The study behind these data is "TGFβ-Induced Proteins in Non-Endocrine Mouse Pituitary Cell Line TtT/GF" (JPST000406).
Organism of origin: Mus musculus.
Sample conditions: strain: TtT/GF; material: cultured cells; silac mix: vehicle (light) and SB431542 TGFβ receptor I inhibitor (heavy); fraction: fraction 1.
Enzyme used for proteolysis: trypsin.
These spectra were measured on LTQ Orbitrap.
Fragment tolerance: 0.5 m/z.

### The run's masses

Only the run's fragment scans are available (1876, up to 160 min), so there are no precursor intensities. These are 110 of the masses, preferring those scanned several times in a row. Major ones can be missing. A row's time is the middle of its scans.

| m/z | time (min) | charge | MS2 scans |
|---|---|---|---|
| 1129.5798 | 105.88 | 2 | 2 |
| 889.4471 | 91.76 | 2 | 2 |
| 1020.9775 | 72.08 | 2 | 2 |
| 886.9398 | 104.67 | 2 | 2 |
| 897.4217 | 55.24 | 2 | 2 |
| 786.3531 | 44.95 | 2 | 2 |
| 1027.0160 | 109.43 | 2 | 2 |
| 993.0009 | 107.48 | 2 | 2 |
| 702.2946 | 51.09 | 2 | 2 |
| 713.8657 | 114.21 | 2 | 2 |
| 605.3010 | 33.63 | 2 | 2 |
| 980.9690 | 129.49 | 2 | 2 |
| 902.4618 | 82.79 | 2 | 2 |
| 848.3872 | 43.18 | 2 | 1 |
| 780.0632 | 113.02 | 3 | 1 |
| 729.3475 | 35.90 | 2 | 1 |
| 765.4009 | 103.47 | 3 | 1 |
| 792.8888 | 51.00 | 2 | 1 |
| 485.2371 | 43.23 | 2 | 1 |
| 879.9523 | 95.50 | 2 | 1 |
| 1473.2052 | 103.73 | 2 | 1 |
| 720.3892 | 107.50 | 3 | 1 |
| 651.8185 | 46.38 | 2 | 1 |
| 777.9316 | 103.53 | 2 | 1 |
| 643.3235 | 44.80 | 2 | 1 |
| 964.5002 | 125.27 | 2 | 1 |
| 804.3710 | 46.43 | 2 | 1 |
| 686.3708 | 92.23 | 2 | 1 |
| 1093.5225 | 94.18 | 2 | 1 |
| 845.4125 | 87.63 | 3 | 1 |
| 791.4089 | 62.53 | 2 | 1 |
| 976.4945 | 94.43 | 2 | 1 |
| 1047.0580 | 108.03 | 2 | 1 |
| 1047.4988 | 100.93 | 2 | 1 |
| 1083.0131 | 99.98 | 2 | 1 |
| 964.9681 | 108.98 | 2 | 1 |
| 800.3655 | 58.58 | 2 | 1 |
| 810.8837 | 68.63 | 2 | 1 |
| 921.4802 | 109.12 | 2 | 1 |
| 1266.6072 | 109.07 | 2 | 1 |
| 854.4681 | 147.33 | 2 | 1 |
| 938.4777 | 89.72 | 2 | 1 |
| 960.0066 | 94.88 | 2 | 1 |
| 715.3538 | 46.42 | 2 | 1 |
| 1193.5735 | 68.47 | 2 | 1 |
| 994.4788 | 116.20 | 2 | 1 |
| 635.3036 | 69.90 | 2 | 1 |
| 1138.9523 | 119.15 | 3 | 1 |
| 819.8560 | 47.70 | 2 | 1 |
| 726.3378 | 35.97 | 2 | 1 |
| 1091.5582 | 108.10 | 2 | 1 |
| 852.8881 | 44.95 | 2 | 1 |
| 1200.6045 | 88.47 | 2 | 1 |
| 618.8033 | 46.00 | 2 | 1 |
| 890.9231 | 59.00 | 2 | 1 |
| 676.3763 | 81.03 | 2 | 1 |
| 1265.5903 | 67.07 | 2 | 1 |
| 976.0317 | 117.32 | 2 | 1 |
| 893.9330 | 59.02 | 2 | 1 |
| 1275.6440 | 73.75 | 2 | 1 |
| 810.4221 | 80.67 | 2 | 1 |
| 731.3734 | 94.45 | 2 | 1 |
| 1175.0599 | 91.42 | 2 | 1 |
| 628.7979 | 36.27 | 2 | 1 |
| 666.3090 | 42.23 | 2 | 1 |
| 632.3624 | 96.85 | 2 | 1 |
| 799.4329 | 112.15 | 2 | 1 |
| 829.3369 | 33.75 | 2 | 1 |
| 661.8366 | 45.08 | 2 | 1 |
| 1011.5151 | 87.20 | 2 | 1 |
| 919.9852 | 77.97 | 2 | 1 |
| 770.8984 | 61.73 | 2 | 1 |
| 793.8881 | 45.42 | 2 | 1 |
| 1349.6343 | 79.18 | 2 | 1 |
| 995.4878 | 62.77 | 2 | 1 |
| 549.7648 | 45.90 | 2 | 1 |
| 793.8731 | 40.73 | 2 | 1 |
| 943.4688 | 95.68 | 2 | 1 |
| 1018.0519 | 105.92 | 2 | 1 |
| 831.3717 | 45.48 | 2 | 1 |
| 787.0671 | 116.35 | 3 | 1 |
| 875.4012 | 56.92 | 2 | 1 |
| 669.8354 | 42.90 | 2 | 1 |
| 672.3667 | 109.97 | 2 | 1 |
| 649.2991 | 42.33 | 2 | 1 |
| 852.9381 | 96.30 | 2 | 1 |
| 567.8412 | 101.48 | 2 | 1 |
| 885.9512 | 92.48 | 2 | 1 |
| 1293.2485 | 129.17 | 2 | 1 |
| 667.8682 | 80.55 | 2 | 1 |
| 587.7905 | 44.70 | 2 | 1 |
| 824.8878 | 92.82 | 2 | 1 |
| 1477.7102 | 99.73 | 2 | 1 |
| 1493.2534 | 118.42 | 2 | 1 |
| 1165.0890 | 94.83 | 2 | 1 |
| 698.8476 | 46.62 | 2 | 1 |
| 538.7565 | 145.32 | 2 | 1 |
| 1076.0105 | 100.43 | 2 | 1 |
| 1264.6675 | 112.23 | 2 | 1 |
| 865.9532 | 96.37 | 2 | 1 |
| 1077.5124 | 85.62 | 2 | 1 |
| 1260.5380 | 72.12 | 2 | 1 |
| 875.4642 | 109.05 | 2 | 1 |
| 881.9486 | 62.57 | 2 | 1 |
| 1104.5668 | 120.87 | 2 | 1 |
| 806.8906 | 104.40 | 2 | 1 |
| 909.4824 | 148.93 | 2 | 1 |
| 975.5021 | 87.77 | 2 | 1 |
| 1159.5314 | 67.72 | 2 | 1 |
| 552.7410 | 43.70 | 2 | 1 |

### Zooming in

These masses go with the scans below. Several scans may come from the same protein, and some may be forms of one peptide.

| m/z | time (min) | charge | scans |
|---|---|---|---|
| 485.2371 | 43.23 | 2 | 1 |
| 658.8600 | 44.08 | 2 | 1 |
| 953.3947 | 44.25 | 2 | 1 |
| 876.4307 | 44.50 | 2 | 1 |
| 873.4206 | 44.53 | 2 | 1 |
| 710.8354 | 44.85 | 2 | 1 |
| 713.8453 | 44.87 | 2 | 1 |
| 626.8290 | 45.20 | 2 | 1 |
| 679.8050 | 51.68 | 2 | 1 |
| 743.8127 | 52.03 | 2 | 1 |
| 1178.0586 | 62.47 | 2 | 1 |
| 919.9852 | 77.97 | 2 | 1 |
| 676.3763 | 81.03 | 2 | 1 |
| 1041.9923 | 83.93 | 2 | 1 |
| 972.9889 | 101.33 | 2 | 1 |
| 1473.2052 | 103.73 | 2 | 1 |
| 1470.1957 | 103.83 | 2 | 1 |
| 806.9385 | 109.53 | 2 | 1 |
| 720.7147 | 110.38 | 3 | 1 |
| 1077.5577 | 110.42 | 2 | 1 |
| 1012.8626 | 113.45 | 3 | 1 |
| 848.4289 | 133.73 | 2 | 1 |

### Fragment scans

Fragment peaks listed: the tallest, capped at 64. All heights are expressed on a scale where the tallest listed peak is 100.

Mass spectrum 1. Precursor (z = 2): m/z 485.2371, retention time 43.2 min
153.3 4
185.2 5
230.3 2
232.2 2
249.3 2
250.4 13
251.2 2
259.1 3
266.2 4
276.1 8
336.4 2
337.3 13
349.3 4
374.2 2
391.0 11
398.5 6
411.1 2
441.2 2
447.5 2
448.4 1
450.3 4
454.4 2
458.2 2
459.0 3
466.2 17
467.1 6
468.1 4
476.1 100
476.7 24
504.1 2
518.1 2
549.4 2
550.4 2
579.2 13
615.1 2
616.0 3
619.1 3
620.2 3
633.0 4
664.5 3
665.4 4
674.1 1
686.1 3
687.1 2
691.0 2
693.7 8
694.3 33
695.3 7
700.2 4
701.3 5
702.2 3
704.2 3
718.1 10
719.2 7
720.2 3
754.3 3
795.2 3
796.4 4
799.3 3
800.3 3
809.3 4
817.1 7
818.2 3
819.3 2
Explained peaks:
- 266.2: y2 +LK(+6.02)
- 337.3: y3 +A
- 466.2: y4 +E
- 579.2: y5 +L
- 694.3: y6 +D
- 809.3: y7 +D
- 276.1: b2 +C(+57.02)D
- 391.0: b3 +D
- 504.1: b4 +L
- 633.0: b5 +E
- 704.2: b6 +A
- 817.1: b7 +L
- 686.1: b6-H2O
- 799.3: b7-H2O
- 476.1: p-H2O++
- 467.1: y4 isotope
- 687.1: b6-H2O isotope
- 695.3: y6 isotope
- 818.2: b7 isotope
ID: C(+57.02)DDLEALK(+6.02)
ID confidence: very high
From: Integrin beta-1 (Itgb1, P09055)

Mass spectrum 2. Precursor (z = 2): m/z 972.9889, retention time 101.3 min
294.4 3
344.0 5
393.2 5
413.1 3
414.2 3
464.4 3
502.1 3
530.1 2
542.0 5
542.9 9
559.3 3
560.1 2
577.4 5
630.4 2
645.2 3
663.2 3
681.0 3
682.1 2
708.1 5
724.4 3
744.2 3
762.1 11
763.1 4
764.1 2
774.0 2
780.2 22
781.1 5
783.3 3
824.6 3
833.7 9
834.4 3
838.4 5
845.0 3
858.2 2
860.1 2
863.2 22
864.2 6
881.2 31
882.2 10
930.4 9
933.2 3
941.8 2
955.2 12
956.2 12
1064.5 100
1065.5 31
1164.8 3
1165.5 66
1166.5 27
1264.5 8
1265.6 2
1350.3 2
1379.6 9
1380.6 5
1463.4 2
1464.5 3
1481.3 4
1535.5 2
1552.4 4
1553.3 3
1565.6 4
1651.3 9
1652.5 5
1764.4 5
Explained peaks:
- 393.2: y3 +VLR(+6.02)
- 577.4: y5 +LA
- 724.4: y6 +F
- 838.4: y7 +N
- 1064.5: y9 +PE
- 1165.5: y10 +T
- 1264.5: y11 +V
- 1379.6: y12 +D
- 1565.6: y14 +GE
- 783.3: y14++
- 833.7: y15++ +T
- 681.0: b6
- 780.2: b7 +V
- 881.2: b8 +T
- 1552.4: b14
- 762.1: b7-H2O
- 863.2: b8-H2O
- 1350.3: b12-H2O
- 1463.4: b13-H2O
- 1464.5: b13-NH3
- 1535.5: b14-NH3
- 781.1: b7 isotope
- 864.2: b8-H2O isotope
- 882.2: b8 isotope
- 1065.5: y9 isotope
- 1166.5: y10 isotope
- 1265.6: y11 isotope
- 1380.6: y12 isotope
- 1553.3: b14 isotope
ID: DYTGEDVTPENFLAVLR(+6.02)
ID confidence: very high
From: Legumain (Lgmn, O89017)

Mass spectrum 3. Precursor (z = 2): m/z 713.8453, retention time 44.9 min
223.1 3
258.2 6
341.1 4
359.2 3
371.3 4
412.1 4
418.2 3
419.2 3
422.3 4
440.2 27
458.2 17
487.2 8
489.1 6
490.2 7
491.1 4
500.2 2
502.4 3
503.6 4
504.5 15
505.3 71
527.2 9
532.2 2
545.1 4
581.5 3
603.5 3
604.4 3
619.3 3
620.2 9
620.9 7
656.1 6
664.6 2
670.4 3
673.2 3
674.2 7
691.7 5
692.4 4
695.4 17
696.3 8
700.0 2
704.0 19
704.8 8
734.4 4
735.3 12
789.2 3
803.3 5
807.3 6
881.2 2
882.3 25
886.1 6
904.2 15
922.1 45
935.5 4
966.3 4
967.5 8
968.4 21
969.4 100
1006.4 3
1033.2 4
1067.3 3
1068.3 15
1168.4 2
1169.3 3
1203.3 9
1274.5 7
Explained peaks:
- 505.3: y5
- 620.2: y6 +D
- 735.3: y7 +D
- 882.3: y8 +F
- 969.4: y9 +S
- 1068.3: y10 +V
- 620.9: y12++ +AT
- 458.2: b5
- 545.1: b6 +S
- 692.4: b7 +F
- 807.3: b8 +D
- 1274.5: b13
- 487.2: y5-H2O
- 341.1: b4-H2O
- 440.2: b5-H2O
- 527.2: b6-H2O
- 674.2: b7-H2O
- 789.2: b8-H2O
- 904.2: b9-H2O
ID: GEATVSFDDPPSAK(+6.02)
ID confidence: very high
From: RNA-binding protein FUS (Fus, P56959)

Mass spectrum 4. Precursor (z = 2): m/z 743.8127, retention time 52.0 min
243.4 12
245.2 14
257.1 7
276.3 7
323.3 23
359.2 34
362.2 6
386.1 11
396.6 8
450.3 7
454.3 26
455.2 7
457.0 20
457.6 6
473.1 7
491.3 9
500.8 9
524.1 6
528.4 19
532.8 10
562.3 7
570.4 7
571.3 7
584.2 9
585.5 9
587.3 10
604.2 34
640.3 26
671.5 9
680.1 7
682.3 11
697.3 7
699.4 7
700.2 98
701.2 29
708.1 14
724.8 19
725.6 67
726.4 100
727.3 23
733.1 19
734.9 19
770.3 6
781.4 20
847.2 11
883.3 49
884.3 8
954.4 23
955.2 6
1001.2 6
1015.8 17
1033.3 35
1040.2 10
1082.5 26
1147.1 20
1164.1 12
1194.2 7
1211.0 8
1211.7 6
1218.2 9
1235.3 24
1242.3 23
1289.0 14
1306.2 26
Explained peaks:
- 323.3: y3 +AAR(+6.02)
- 454.3: y4 +M
- 640.3: y5 +W
- 883.3: y7 +EN
- 954.4: y8 +A
- 1082.5: y9 +Q
- 1211.7: y10 +E
- 604.2: b5
- 733.1: b6 +E
- 847.2: b7 +N
- 1033.3: b8 +W
- 1235.3: b10 +MA
- 1306.2: b11 +A
- 587.3: b5-NH3
- 532.8: y9-H2O++ or b4
- 734.9: p-H2O++
- 455.2: y4 isotope
- 884.3: y7 isotope
- 955.2: y8 isotope
ID: DC(+57.02)EQAENWMAAR(+6.02)
ID confidence: very high
From: Spectrin alpha chain, non-erythrocytic 1 (Sptan1, P16546)

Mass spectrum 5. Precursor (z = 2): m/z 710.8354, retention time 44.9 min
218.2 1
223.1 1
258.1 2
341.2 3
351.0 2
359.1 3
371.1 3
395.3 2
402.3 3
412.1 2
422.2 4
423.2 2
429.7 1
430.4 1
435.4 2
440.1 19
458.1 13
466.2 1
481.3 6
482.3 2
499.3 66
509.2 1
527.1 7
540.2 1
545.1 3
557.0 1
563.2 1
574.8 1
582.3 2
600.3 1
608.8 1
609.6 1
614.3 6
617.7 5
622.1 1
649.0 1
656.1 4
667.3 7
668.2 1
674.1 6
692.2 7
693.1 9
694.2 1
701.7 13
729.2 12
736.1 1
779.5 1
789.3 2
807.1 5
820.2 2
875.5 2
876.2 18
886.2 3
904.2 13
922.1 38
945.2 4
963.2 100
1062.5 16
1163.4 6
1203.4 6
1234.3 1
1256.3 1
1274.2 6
Against scan 3, the neutral mass is about 6.02 Da lighter. Shared peaks include that scan's b5, b6, b7, b8 and b13. Moved by the same mass: that scan's y5 to 499.3, y6 to 614.3, y7 to 729.2, y8 to 876.2, y9 to 963.2.
Explained peaks:
- 402.3: y4
- 499.3: y5 +P
- 614.3: y6 +D
- 729.2: y7 +D
- 876.2: y8 +F
- 963.2: y9 +S
- 1062.5: y10 +V
- 1163.4: y11 +T
- 582.3: y11++
- 617.7: y12++ +A
- 359.1: b4
- 458.1: b5 +V
- 545.1: b6 +S
- 692.2: b7 +F
- 807.1: b8 +D
- 922.1: b9 +D
- 1203.4: b12 +PPS
- 1274.2: b13 +A
- 481.3: y5-H2O
- 945.2: y9-H2O
- 341.2: b4-H2O
- 440.1: b5-H2O
- 527.1: b6-H2O
- 674.1: b7-H2O
- 904.2: b9-H2O
- 701.7: p-H2O++
- 482.3: y5-H2O isotope
ID: GEATVSFDDPPSAK
ID confidence: very high
From: RNA-binding protein FUS (Fus, P56959)

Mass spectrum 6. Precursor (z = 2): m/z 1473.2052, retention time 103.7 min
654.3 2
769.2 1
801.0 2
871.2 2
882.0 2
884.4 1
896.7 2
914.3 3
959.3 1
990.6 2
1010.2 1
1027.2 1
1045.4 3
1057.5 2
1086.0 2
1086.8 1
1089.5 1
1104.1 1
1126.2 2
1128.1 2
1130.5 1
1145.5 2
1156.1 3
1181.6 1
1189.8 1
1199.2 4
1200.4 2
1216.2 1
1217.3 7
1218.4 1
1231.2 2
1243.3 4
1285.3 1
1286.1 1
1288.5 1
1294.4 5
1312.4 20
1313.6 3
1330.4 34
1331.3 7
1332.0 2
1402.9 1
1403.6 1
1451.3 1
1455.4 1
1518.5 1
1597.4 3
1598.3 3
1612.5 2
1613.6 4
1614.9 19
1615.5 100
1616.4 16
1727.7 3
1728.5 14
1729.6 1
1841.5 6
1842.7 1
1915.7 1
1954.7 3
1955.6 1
Explained peaks:
- 1615.5: y14
- 1728.5: y15 +I
- 1841.5: y16 +L
- 1954.7: y17 +L
- 1243.3: y22++
- 1217.3: b12
- 1597.4: y14-H2O
- 1199.2: b12-H2O
- 1312.4: b13-H2O
- 1330.4: b13 or y24++
- 1218.4: b12 isotope
- 1616.4: y14 isotope
- 1729.6: y15 isotope
- 1842.7: y16 isotope
- 1955.6: y17 isotope
ID: VADSSPFASELLIPDDC(+57.02)FVLDNGLC(+57.02)GK(+6.02)
ID confidence: very high
From: Macrophage-capping protein (Capg, Q99LB4)

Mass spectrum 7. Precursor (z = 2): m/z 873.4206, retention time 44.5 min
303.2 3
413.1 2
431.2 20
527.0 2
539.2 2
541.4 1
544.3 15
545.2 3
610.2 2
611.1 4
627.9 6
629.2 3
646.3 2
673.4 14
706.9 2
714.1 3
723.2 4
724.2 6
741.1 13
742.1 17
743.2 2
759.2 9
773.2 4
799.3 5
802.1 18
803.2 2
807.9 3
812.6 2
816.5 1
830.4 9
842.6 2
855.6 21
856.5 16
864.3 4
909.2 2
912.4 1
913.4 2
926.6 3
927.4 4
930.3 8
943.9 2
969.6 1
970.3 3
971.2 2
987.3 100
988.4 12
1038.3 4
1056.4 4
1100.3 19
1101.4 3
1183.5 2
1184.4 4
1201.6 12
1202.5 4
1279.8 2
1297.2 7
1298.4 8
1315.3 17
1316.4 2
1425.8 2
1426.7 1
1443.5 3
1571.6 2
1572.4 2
Explained peaks:
- 303.2: y2 +QR
- 431.2: y3 +Q
- 544.3: y4 +I
- 673.4: y5 +E
- 802.1: y6 +E
- 930.3: y7 +Q
- 987.3: y8 +G
- 1100.3: y9 +I
- 1201.6: y10 +T
- 773.2: y13++ +DDN
- 759.2: b7
- 1443.5: b13
- 1571.6: b14 +Q
- 970.3: y8-NH3
- 627.9: b6-H2O
- 629.2: b6-NH3
- 741.1: b7-H2O
- 742.1: b7-NH3
- 799.3: b8-NH3
- 927.4: b9-NH3
- 1056.4: b10-NH3
- 1315.3: b12 or y11
- 864.3: p-H2O++
- 743.2: b7-NH3 isotope
- 803.2: y6 isotope
- 971.2: y8-NH3 isotope
- 988.4: y8 isotope
- 1101.4: y9 isotope
- 1572.4: b14 isotope
ID: LSDDNTIGQEEIQQR
ID confidence: very high
From: Spectrin alpha chain, non-erythrocytic 1 (Sptan1, P16546)

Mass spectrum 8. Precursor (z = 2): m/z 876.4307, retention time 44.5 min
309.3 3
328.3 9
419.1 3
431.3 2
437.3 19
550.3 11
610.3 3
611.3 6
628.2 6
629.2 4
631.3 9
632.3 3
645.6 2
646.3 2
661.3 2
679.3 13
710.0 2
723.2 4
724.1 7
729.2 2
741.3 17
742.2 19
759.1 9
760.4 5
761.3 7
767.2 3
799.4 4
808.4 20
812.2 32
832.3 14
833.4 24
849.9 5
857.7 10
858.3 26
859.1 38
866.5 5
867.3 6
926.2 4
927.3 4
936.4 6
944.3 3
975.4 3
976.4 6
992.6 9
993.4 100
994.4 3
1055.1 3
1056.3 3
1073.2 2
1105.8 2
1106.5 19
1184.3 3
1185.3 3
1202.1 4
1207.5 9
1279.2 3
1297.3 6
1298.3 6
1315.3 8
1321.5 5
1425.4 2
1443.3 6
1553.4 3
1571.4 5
Against scan 7, the neutral mass is about 6.02 Da heavier. The peaks in common include that scan's b7 and b14. Shifted by that mass: scan 7's y3 to 437.3, y4 to 550.3, y5 to 679.3, y6 to 808.4, y7 to 936.4.
Explained peaks:
- 437.3: y3 +QQR(+6.02)
- 550.3: y4 +I
- 679.3: y5 +E
- 808.4: y6 +E
- 936.4: y7 +Q
- 993.4: y8 +G
- 1106.5: y9 +I
- 1207.5: y10 +T
- 1321.5: y11 +N
- 646.3: b6
- 759.1: b7 +I
- 944.3: b9 +GQ
- 1073.2: b10 +E
- 1315.3: b12 +EI
- 1571.4: b14 +QQ
- 419.1: y3-H2O
- 975.4: y8-H2O
- 976.4: y8-NH3
- 628.2: b6-H2O
- 741.3: b7-H2O
- 742.2: b7-NH3
- 799.4: b8-NH3
- 926.2: b9-H2O
- 927.3: b9-NH3
- 1184.3: b11-H2O
- 867.3: p-H2O++
- 994.4: y8 isotope
ID: LSDDNTIGQEEIQQR(+6.02)
ID confidence: very high
From: Spectrin alpha chain, non-erythrocytic 1 (Sptan1, P16546)

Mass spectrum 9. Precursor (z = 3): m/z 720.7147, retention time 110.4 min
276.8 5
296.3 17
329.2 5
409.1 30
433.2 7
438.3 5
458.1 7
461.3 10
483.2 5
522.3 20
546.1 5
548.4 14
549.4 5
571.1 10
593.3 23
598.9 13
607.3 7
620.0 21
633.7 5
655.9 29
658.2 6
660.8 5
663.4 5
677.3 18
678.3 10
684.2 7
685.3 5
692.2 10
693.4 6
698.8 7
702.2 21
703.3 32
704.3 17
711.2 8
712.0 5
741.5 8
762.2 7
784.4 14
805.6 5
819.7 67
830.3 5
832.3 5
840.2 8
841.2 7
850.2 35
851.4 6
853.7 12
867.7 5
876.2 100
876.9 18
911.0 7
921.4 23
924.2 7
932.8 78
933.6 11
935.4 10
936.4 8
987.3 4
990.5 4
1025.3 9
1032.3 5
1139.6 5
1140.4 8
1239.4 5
Explained peaks:
- 296.3: y2 +DR(+6.02)
- 409.1: y3 +L
- 522.3: y4 +L
- 593.3: y5 +A
- 850.2: y8 +GAE
- 921.4: y9 +A
- 461.3: y9++
- 660.8: y13++
- 483.2: b5
- 840.2: b8 +DEL
- 1025.3: b10 +AN
- 1140.4: b11 +D
- 571.1: b11++
- 1239.4: b12 +V
- 655.9: b13++ +A
- 684.2: b14++ +G
- 784.4: b16++ +AE
- 819.7: b17++ +A
- 876.2: b18++ +L
- 932.8: b19++ +L
- 990.5: b20++ +D
- 832.3: y8-H2O
- 851.4: y8 isotope
ID: ALINADELANDVAGAEALLDR(+6.02)
ID confidence: very high
From: Spectrin alpha chain, non-erythrocytic 1 (Sptan1, P16546)

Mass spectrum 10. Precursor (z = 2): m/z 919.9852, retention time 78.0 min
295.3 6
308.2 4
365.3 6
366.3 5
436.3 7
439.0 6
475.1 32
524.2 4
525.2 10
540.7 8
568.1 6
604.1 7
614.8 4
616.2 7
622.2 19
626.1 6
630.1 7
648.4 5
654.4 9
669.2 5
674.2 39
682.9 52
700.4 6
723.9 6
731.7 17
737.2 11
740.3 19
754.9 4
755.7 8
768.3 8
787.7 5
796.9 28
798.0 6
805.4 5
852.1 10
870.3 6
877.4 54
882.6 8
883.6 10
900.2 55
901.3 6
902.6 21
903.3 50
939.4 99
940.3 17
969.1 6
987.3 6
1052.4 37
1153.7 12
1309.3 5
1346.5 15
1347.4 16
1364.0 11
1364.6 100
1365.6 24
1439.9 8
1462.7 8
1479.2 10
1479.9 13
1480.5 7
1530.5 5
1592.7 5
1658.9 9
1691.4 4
Explained peaks:
- 365.3: y3 +ALR(+6.02)
- 622.2: y6 +GTV
- 737.2: y7 +D
- 852.1: y8 +D
- 939.4: y9 +S
- 1052.4: y10 +L
- 1153.7: y11 +T
- 1364.6: y13 +PN
- 682.9: y13++
- 1479.9: y14 +D
- 740.3: y14++
- 1592.7: y15 +L
- 796.9: y15++
- 870.3: y16++ +F
- 475.1: b4
- 900.2: b8
- 987.3: b9 +S
- 1658.9: b16
- 604.1: y6-H2O
- 1346.5: y13-H2O
- 1462.7: y14-NH3
- 669.2: b6-NH3
- 1347.4: a13 or y13-NH3
- 901.3: b8 isotope
- 940.3: y9 isotope
- 1365.6: y13 isotope
ID: VFLDPNTLSDDGTVALR(+6.02)
ID confidence: very high
From: Prolyl endopeptidase (Prep, Q9QUR6)

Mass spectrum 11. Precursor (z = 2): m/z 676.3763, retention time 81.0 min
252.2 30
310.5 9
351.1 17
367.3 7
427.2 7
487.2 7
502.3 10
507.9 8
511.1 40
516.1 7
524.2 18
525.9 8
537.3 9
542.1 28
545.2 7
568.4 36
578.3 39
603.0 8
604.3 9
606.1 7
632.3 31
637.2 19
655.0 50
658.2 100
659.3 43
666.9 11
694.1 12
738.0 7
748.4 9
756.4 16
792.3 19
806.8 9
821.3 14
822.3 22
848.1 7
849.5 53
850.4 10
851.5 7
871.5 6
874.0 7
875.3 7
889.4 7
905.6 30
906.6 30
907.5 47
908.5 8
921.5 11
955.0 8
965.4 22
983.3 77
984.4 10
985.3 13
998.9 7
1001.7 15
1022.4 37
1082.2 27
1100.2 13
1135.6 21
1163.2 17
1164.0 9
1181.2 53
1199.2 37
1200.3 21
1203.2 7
Explained peaks:
- 252.2: y2 +VK(+6.02)
- 351.1: y3 +V
- 578.3: y5 +NL
- 792.3: y7 +LT
- 907.5: y8 +D
- 1022.4: y9 +D
- 1135.6: y10 +L
- 568.4: y10++
- 889.4: y8-H2O
- 427.2: b4-H2O
- 542.1: b5-H2O
- 756.4: b7-H2O
- 983.3: b9-H2O
- 908.5: y8 isotope
ID: ESLDDLTNLVVK(+6.02)
ID confidence: very high
From: Insulin-degrading enzyme (Ide, Q9JHR7)

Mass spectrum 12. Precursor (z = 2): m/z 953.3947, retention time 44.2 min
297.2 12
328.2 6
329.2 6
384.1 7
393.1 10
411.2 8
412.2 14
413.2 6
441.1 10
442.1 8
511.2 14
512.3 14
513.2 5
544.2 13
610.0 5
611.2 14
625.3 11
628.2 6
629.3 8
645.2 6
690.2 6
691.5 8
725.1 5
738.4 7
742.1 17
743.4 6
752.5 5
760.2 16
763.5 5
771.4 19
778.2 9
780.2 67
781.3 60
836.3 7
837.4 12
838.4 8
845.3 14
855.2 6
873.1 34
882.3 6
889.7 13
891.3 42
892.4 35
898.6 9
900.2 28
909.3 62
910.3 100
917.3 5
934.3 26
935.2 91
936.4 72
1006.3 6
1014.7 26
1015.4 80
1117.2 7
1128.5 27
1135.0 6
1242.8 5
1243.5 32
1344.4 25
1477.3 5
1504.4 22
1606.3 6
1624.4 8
Explained peaks:
- 411.2: y3 +EEK(+6.02)
- 611.2: y5 +SL
- 771.4: y6 +C(+57.02)
- 900.2: y7 +E
- 1015.4: y8 +D
- 1128.5: y9 +I
- 1243.5: y10 +D
- 1344.4: y11 +T
- 1504.4: y12 +C(+57.02)
- 845.3: y14++ +GQ
- 778.2: b7
- 891.3: b8 +I
- 1006.3: b9 +D
- 1624.4: b14
- 393.1: y3-H2O
- 882.3: y7-H2O
- 836.3: y14-H2O++
- 384.1: b4-H2O
- 544.2: b5-H2O
- 645.2: b6-H2O
- 760.2: b7-H2O
- 1117.2: b10-H2O
ID: ESGQC(+57.02)TDIDEC(+57.02)SLEEK(+6.02)
ID confidence: very high
From: Protein disulfide isomerase Creld2 (Creld2, Q9CYA0)

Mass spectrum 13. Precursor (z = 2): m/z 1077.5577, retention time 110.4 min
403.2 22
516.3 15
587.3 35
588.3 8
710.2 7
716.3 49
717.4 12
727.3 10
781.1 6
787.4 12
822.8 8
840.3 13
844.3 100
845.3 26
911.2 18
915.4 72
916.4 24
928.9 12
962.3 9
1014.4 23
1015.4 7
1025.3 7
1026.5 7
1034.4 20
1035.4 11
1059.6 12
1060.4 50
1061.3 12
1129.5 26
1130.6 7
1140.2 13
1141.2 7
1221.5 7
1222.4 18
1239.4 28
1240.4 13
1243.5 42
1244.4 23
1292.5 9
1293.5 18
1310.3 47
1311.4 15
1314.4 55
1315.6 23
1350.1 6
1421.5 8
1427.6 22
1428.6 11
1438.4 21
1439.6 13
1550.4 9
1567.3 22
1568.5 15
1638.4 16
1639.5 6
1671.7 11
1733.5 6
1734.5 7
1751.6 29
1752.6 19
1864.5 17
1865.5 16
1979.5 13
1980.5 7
Relative to scan 9, this peptide measures about 6.02 Da lighter. Recurring here: that scan's b8, b10, b11 and b12. Shifted by that mass: that scan's y3 to 403.2, y4 to 516.3, y5 to 587.3, y8 to 844.3, y9 to 915.4.
Explained peaks:
- 403.2: y3 +LDR
- 516.3: y4 +L
- 587.3: y5 +A
- 716.3: y6 +E
- 787.4: y7 +A
- 844.3: y8 +G
- 915.4: y9 +A
- 1014.4: y10 +V
- 1129.5: y11 +D
- 1243.5: y12 +N
- 1314.4: y13 +A
- 1427.6: y14 +L
- 1671.7: y16 +DE
- 928.9: y18++ +NA
- 727.3: b7
- 840.3: b8 +L
- 911.2: b9 +A
- 1025.3: b10 +N
- 1140.2: b11 +D
- 1239.4: b12 +V
- 1310.3: b13 +A
- 1438.4: b15 +GA
- 1638.4: b17 +EA
- 1751.6: b18 +L
- 710.2: b7-NH3
- 1221.5: b12-H2O
- 1222.4: b12-NH3
- 1292.5: b13-H2O
- 1293.5: b13-NH3
- 1421.5: b15-NH3
- 1733.5: b18-H2O
- 1734.5: b18-NH3
- 588.3: y5 isotope
- 717.4: y6 isotope
- 845.3: y8 isotope
- 916.4: y9 isotope
- 1015.4: y10 isotope
- 1130.6: y11 isotope
- 1141.2: b11 isotope
- 1240.4: b12 isotope
- 1244.4: y12 isotope
- 1311.4: b13 isotope
- 1315.6: y13 isotope
- 1428.6: y14 isotope
- 1439.6: b15 isotope
- 1639.5: b17 isotope
- 1752.6: b18 isotope
ID: ALINADELANDVAGAEALLDR
ID confidence: very high
From: Spectrin alpha chain, non-erythrocytic 1 (Sptan1, P16546)

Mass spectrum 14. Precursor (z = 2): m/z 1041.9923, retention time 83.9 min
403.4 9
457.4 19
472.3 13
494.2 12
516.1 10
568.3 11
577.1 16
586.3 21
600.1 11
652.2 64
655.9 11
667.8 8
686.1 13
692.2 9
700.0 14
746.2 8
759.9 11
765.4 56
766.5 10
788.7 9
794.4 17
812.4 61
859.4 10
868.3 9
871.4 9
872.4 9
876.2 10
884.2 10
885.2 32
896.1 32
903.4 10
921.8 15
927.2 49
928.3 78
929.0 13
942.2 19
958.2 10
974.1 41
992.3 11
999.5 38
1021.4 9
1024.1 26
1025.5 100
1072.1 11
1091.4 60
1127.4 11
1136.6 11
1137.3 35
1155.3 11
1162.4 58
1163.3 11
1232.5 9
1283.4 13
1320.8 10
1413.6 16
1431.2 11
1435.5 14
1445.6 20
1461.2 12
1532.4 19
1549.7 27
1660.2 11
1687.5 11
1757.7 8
Explained peaks:
- 652.2: y5
- 765.4: y6 +L
- 928.3: y7 +Y
- 1091.4: y8 +Y
- 1162.4: y9 +A
- 1435.5: y12 +DSA
- 1549.7: y13 +N
- 896.1: y15++ +QL
- 992.3: b9
- 1155.3: b10 +Y
- 516.1: b4-H2O
- 746.2: b6-NH3
- 903.4: b8-H2O
- 1413.6: b12-H2O
- 1127.4: a10
- 766.5: y6 isotope
- 1163.3: y9 isotope
ID: EYQLNDSAAYYLNDLER(+6.02)
ID confidence: very high
From: Guanine nucleotide-binding protein G(i) subunit alpha-2 (Gnai2, P08752)

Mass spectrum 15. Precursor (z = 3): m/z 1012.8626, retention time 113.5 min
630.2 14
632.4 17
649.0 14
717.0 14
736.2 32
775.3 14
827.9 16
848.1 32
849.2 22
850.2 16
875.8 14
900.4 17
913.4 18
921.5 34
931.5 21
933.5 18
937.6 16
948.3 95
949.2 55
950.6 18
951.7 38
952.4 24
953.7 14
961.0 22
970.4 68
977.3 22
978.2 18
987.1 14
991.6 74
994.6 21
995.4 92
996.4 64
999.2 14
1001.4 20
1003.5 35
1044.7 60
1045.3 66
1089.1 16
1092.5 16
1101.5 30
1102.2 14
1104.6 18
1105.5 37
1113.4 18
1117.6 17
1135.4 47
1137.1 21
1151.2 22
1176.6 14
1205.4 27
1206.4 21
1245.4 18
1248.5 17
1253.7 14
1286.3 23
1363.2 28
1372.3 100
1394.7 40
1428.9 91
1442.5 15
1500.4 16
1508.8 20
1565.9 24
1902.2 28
Explained peaks:
- 1135.4: y10
- 1248.5: y11 +L
- 1044.7: y20++
- 1101.5: y21++ +I
- 1151.2: y22++ +V
- 736.2: b7
- 948.3: b9 +VI
- 951.7: b19++
- 1113.4: b22++ +NPI
- 1372.3: b27++
- 1428.9: b28++ +L
- 1117.6: y10-H2O
- 1092.5: y21-H2O++
- 1363.2: b27-H2O++
- 1205.4: a12
- 1104.6: b22-H2O++ or a11
- 949.2: b9 isotope
ID: AFADAMEVIPSTLAENAGLNPISTVTELR(+6.02)
ID confidence: low
From: T-complex protein 1 subunit delta (Cct4, P80315), if the peptide is right

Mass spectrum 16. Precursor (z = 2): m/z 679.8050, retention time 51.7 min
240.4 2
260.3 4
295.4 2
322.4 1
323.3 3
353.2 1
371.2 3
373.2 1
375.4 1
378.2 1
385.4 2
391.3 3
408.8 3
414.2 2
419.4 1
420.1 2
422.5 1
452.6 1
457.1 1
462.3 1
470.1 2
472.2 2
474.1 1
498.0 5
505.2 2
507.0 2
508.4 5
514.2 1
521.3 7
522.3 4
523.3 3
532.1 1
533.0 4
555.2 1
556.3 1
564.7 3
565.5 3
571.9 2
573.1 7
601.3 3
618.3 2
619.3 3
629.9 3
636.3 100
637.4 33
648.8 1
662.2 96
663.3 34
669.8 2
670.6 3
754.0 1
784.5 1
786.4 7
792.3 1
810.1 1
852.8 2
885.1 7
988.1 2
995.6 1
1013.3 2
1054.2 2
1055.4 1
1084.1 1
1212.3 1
Explained peaks:
- 371.2: y3 +MSK(+6.02)
- 786.4: y6 +DNW
- 571.9: y9++ +EQV
- 573.1: b5
ID: DTEQVDNWMSK(+6.02)
ID confidence: high
From: Spectrin alpha chain, non-erythrocytic 1 (Sptan1, P16546)

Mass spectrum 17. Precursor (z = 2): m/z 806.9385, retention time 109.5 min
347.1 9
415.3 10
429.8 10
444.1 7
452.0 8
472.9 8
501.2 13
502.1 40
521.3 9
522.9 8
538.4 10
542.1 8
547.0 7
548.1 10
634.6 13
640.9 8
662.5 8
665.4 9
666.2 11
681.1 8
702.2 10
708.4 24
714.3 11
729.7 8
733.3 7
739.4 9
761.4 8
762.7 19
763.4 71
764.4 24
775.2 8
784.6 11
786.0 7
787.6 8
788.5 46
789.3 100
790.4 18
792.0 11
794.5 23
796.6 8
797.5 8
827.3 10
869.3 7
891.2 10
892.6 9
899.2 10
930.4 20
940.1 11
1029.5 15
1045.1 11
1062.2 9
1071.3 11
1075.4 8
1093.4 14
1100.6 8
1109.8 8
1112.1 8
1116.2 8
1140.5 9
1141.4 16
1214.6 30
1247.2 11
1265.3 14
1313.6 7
Explained peaks:
- 415.3: y3 +AYR(+6.02)
- 502.1: y4 +S
- 702.2: y6 +SL
- 930.4: y8 +ID
- 1029.5: y9 +V
- 1100.6: y10 +A
- 1214.6: y11 +N
- 1313.6: y12 +V
- 796.6: b8
- 665.4: b7-H2O
- 666.2: b7-NH3
- 1093.4: b11-H2O
ID: DALVNAVIDSLSAYR(+6.02)
ID confidence: very high
From: Protein transport protein Sec24A (Sec24a, Q3U2P1)

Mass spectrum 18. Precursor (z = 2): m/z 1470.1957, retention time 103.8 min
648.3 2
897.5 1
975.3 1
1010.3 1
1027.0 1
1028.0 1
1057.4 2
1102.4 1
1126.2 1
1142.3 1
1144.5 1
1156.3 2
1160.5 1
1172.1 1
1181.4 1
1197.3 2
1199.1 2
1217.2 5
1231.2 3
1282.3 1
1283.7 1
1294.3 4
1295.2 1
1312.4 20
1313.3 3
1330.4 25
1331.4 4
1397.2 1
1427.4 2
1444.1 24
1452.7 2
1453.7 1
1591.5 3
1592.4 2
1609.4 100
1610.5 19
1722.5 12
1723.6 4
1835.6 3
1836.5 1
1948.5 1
Compared with scan 6, the neutral mass is about 6.02 Da lighter. Shared peaks include scan 6's b12. Moved by the same mass: scan 6's y14 to 1609.4, y15 to 1722.5, y16 to 1835.6.
Explained peaks:
- 1282.3: y11
- 1609.4: y14 +PDD
- 1722.5: y15 +I
- 1835.6: y16 +L
- 1217.2: b12
- 1330.4: b13 +I
- 1591.5: y14-H2O
- 1231.2: y22-H2O++
- 1312.4: b13-H2O
- 1313.3: b13-H2O isotope
- 1331.4: b13 isotope
- 1610.5: y14 isotope
- 1723.6: y15 isotope
- 1836.5: y16 isotope
ID: VADSSPFASELLIPDDC(+57.02)FVLDNGLC(+57.02)GK
ID confidence: high
From: Macrophage-capping protein (Capg, Q99LB4)

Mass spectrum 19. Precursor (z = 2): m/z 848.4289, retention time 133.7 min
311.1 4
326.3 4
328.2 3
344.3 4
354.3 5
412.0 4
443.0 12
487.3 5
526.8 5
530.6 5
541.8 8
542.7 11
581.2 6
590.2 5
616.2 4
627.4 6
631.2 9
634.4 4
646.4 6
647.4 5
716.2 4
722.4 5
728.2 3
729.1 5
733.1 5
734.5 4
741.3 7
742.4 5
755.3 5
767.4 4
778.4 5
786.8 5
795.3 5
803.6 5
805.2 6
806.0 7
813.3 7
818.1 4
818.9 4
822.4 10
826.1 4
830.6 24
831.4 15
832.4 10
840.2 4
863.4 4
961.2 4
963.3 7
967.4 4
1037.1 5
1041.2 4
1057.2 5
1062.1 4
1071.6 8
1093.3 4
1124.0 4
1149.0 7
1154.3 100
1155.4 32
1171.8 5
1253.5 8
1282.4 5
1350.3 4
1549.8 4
Explained peaks: -
ID: unidentified

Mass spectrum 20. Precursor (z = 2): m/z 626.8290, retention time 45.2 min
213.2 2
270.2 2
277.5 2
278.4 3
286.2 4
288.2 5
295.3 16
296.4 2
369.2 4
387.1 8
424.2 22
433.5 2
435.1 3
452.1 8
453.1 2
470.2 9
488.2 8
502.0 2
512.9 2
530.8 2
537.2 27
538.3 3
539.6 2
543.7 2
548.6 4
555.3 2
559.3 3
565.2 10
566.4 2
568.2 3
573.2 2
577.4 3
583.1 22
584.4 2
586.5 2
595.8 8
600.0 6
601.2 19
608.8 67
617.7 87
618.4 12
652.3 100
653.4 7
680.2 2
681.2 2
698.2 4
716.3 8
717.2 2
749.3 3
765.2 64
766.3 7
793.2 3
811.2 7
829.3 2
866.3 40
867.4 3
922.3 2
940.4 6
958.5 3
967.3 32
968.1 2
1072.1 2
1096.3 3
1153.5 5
Explained peaks:
- 295.3: y2 +NR(+6.02)
- 424.2: y3 +E
- 537.2: y4 +L
- 652.3: y5 +D
- 765.2: y6 +I
- 866.3: y7 +T
- 967.3: y8 +T
- 1153.5: y10 +GE
- 577.4: y10++
- 286.2: b3 +VGE
- 387.1: b4 +T
- 488.2: b5 +T
- 601.2: b6 +I
- 716.3: b7 +D
- 829.3: b8 +L
- 958.5: b9 +E
- 369.2: b4-H2O
- 470.2: b5-H2O
- 583.1: b6-H2O
- 698.2: b7-H2O
- 811.2: b8-H2O
- 940.4: b9-H2O
- 617.7: p-H2O++
- 538.3: y4 isotope
- 653.4: y5 isotope
- 717.2: b7 isotope
- 766.3: y6 isotope
- 867.4: y7 isotope
- 968.1: y8 isotope
ID: VGETTIDLENR(+6.02)
ID confidence: very high
From: Myoferlin (Myof, Q69ZN7)

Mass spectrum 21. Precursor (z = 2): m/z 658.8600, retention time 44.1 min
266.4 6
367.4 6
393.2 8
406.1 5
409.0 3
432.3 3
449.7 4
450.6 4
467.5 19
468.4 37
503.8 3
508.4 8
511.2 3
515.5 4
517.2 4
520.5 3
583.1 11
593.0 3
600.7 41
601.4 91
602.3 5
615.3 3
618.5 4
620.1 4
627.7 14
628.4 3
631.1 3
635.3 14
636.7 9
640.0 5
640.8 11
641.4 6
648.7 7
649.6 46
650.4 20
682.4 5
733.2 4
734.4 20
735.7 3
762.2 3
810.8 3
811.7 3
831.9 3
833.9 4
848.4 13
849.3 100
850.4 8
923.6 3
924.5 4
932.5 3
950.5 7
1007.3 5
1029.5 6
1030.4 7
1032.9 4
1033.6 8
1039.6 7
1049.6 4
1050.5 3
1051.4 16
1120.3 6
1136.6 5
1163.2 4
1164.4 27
Explained peaks:
- 266.4: y2 +LK(+6.02)
- 367.4: y3 +T
- 468.4: y4 +T
- 583.1: y5 +D
- 682.4: y6 +V
- 924.5: y8 +LE
- 1039.6: y9 +D
- 601.4: y10++ +R(+6.02)
- 393.2: b3 +DR(+6.02)D
- 635.3: b5 +LE
- 734.4: b6 +V
- 849.3: b7 +D
- 950.5: b8 +T
- 1051.4: b9 +T
- 1164.4: b10 +L
- 932.5: b8-H2O
- 1033.6: b9-H2O
- 1136.6: a10
- 649.6: p-H2O++
- 850.4: b7 isotope
ID: DR(+6.02)DLEVDTTLK(+6.02)
ID confidence: very high
From: Collagen alpha-1(I) chain (Col1a1, P11087)

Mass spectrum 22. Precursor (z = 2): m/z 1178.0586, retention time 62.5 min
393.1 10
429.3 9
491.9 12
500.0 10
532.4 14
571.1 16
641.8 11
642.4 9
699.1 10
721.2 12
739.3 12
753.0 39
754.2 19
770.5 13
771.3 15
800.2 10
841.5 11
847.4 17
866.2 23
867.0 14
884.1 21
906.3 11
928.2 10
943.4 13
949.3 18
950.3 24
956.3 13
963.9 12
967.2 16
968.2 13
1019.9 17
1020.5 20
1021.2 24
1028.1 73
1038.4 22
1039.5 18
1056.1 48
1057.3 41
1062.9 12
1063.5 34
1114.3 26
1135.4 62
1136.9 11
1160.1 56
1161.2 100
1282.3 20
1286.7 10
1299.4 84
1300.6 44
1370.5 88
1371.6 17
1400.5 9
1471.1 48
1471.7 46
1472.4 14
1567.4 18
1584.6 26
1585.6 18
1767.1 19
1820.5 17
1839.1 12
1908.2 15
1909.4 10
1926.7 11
Explained peaks:
- 500.0: y4
- 571.1: y5 +A
- 642.4: y6 +A
- 1299.4: y12
- 1370.5: y13 +A
- 1471.7: y14 +T
- 1584.6: y15 +I
- 1028.1: y19++
- 771.3: b7
- 884.1: b8 +I
- 1056.1: b10 +TA
- 1400.5: b13 +DQT
- 1926.7: b19
- 753.0: b7-H2O
- 866.2: b8-H2O
- 967.2: b9-H2O
- 1567.4: b15-H2O
- 841.5: y8 or y16-H2O++
- 1038.4: y10-H2O or b10-H2O
- 1282.3: b12-NH3 or y12-NH3
- 1300.6: y12 isotope
- 1371.6: y13 isotope
ID: EGNPEEDITADQTNAQAAALYK(+6.02)
ID confidence: very high
From: Macrophage-capping protein (Capg, Q99LB4)

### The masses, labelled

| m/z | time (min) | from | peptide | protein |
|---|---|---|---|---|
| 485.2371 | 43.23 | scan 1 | C(+57.02)DDLEALK(+6.02) | Itgb1 |
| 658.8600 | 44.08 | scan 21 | DR(+6.02)DLEVDTTLK(+6.02) | Col1a1 |
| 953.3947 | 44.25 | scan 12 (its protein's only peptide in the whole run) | ESGQC(+57.02)TDIDEC(+57.02)SLEEK(+6.02) | Creld2 (rests on one peptide) |
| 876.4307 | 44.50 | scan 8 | LSDDNTIGQEEIQQR(+6.02) | Sptan1 |
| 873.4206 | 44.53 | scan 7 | LSDDNTIGQEEIQQR | Sptan1 |
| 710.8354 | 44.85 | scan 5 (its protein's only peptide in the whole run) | GEATVSFDDPPSAK | Fus (rests on one peptide) |
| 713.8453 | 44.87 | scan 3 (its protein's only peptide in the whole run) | GEATVSFDDPPSAK(+6.02) | Fus (rests on one peptide) |
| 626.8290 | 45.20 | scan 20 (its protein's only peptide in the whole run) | VGETTIDLENR(+6.02) | Myof (rests on one peptide) |
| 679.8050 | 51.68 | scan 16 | DTEQVDNWMSK(+6.02) | Sptan1 |
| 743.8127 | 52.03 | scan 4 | DC(+57.02)EQAENWMAAR(+6.02) | Sptan1 |
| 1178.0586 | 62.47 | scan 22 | EGNPEEDITADQTNAQAAALYK(+6.02) | Capg |
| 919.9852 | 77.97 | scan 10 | VFLDPNTLSDDGTVALR(+6.02) | Prep |
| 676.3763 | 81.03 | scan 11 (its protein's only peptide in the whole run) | ESLDDLTNLVVK(+6.02) | Ide (rests on one peptide) |
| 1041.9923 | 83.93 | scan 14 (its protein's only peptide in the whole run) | EYQLNDSAAYYLNDLER(+6.02) | Gnai2 (rests on one peptide) |
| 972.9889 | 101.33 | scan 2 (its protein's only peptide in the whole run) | DYTGEDVTPENFLAVLR(+6.02) | Lgmn (rests on one peptide) |
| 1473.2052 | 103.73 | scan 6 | VADSSPFASELLIPDDC(+57.02)FVLDNGLC(+57.02)GK(+6.02) | Capg |
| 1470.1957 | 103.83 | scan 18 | VADSSPFASELLIPDDC(+57.02)FVLDNGLC(+57.02)GK | Capg |
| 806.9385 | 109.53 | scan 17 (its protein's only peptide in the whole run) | DALVNAVIDSLSAYR(+6.02) | Sec24a (rests on one peptide) |
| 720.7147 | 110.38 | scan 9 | ALINADELANDVAGAEALLDR(+6.02) | Sptan1 |
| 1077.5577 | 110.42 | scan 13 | ALINADELANDVAGAEALLDR | Sptan1 |
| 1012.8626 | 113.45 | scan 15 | AFADAMEVIPSTLAENAGLNPISTVTELR(+6.02) (uncertain) | Cct4, if the peptide is right |
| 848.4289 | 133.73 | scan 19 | not assigned | - |

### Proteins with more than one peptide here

- Scans 4, 7, 8, 9, 13 and 16: 4 peptides of Spectrin alpha chain, non-erythrocytic 1 (Sptan1, P16546). These scans cover residues 382-402, 475-485, 1453-1464 and 1830-1844 of its 2472 residues.
- Scans 6, 18 and 22: 2 peptides of Macrophage-capping protein (Capg, Q99LB4). These scans cover residues 233-254 and 267-293 of its 349 residues.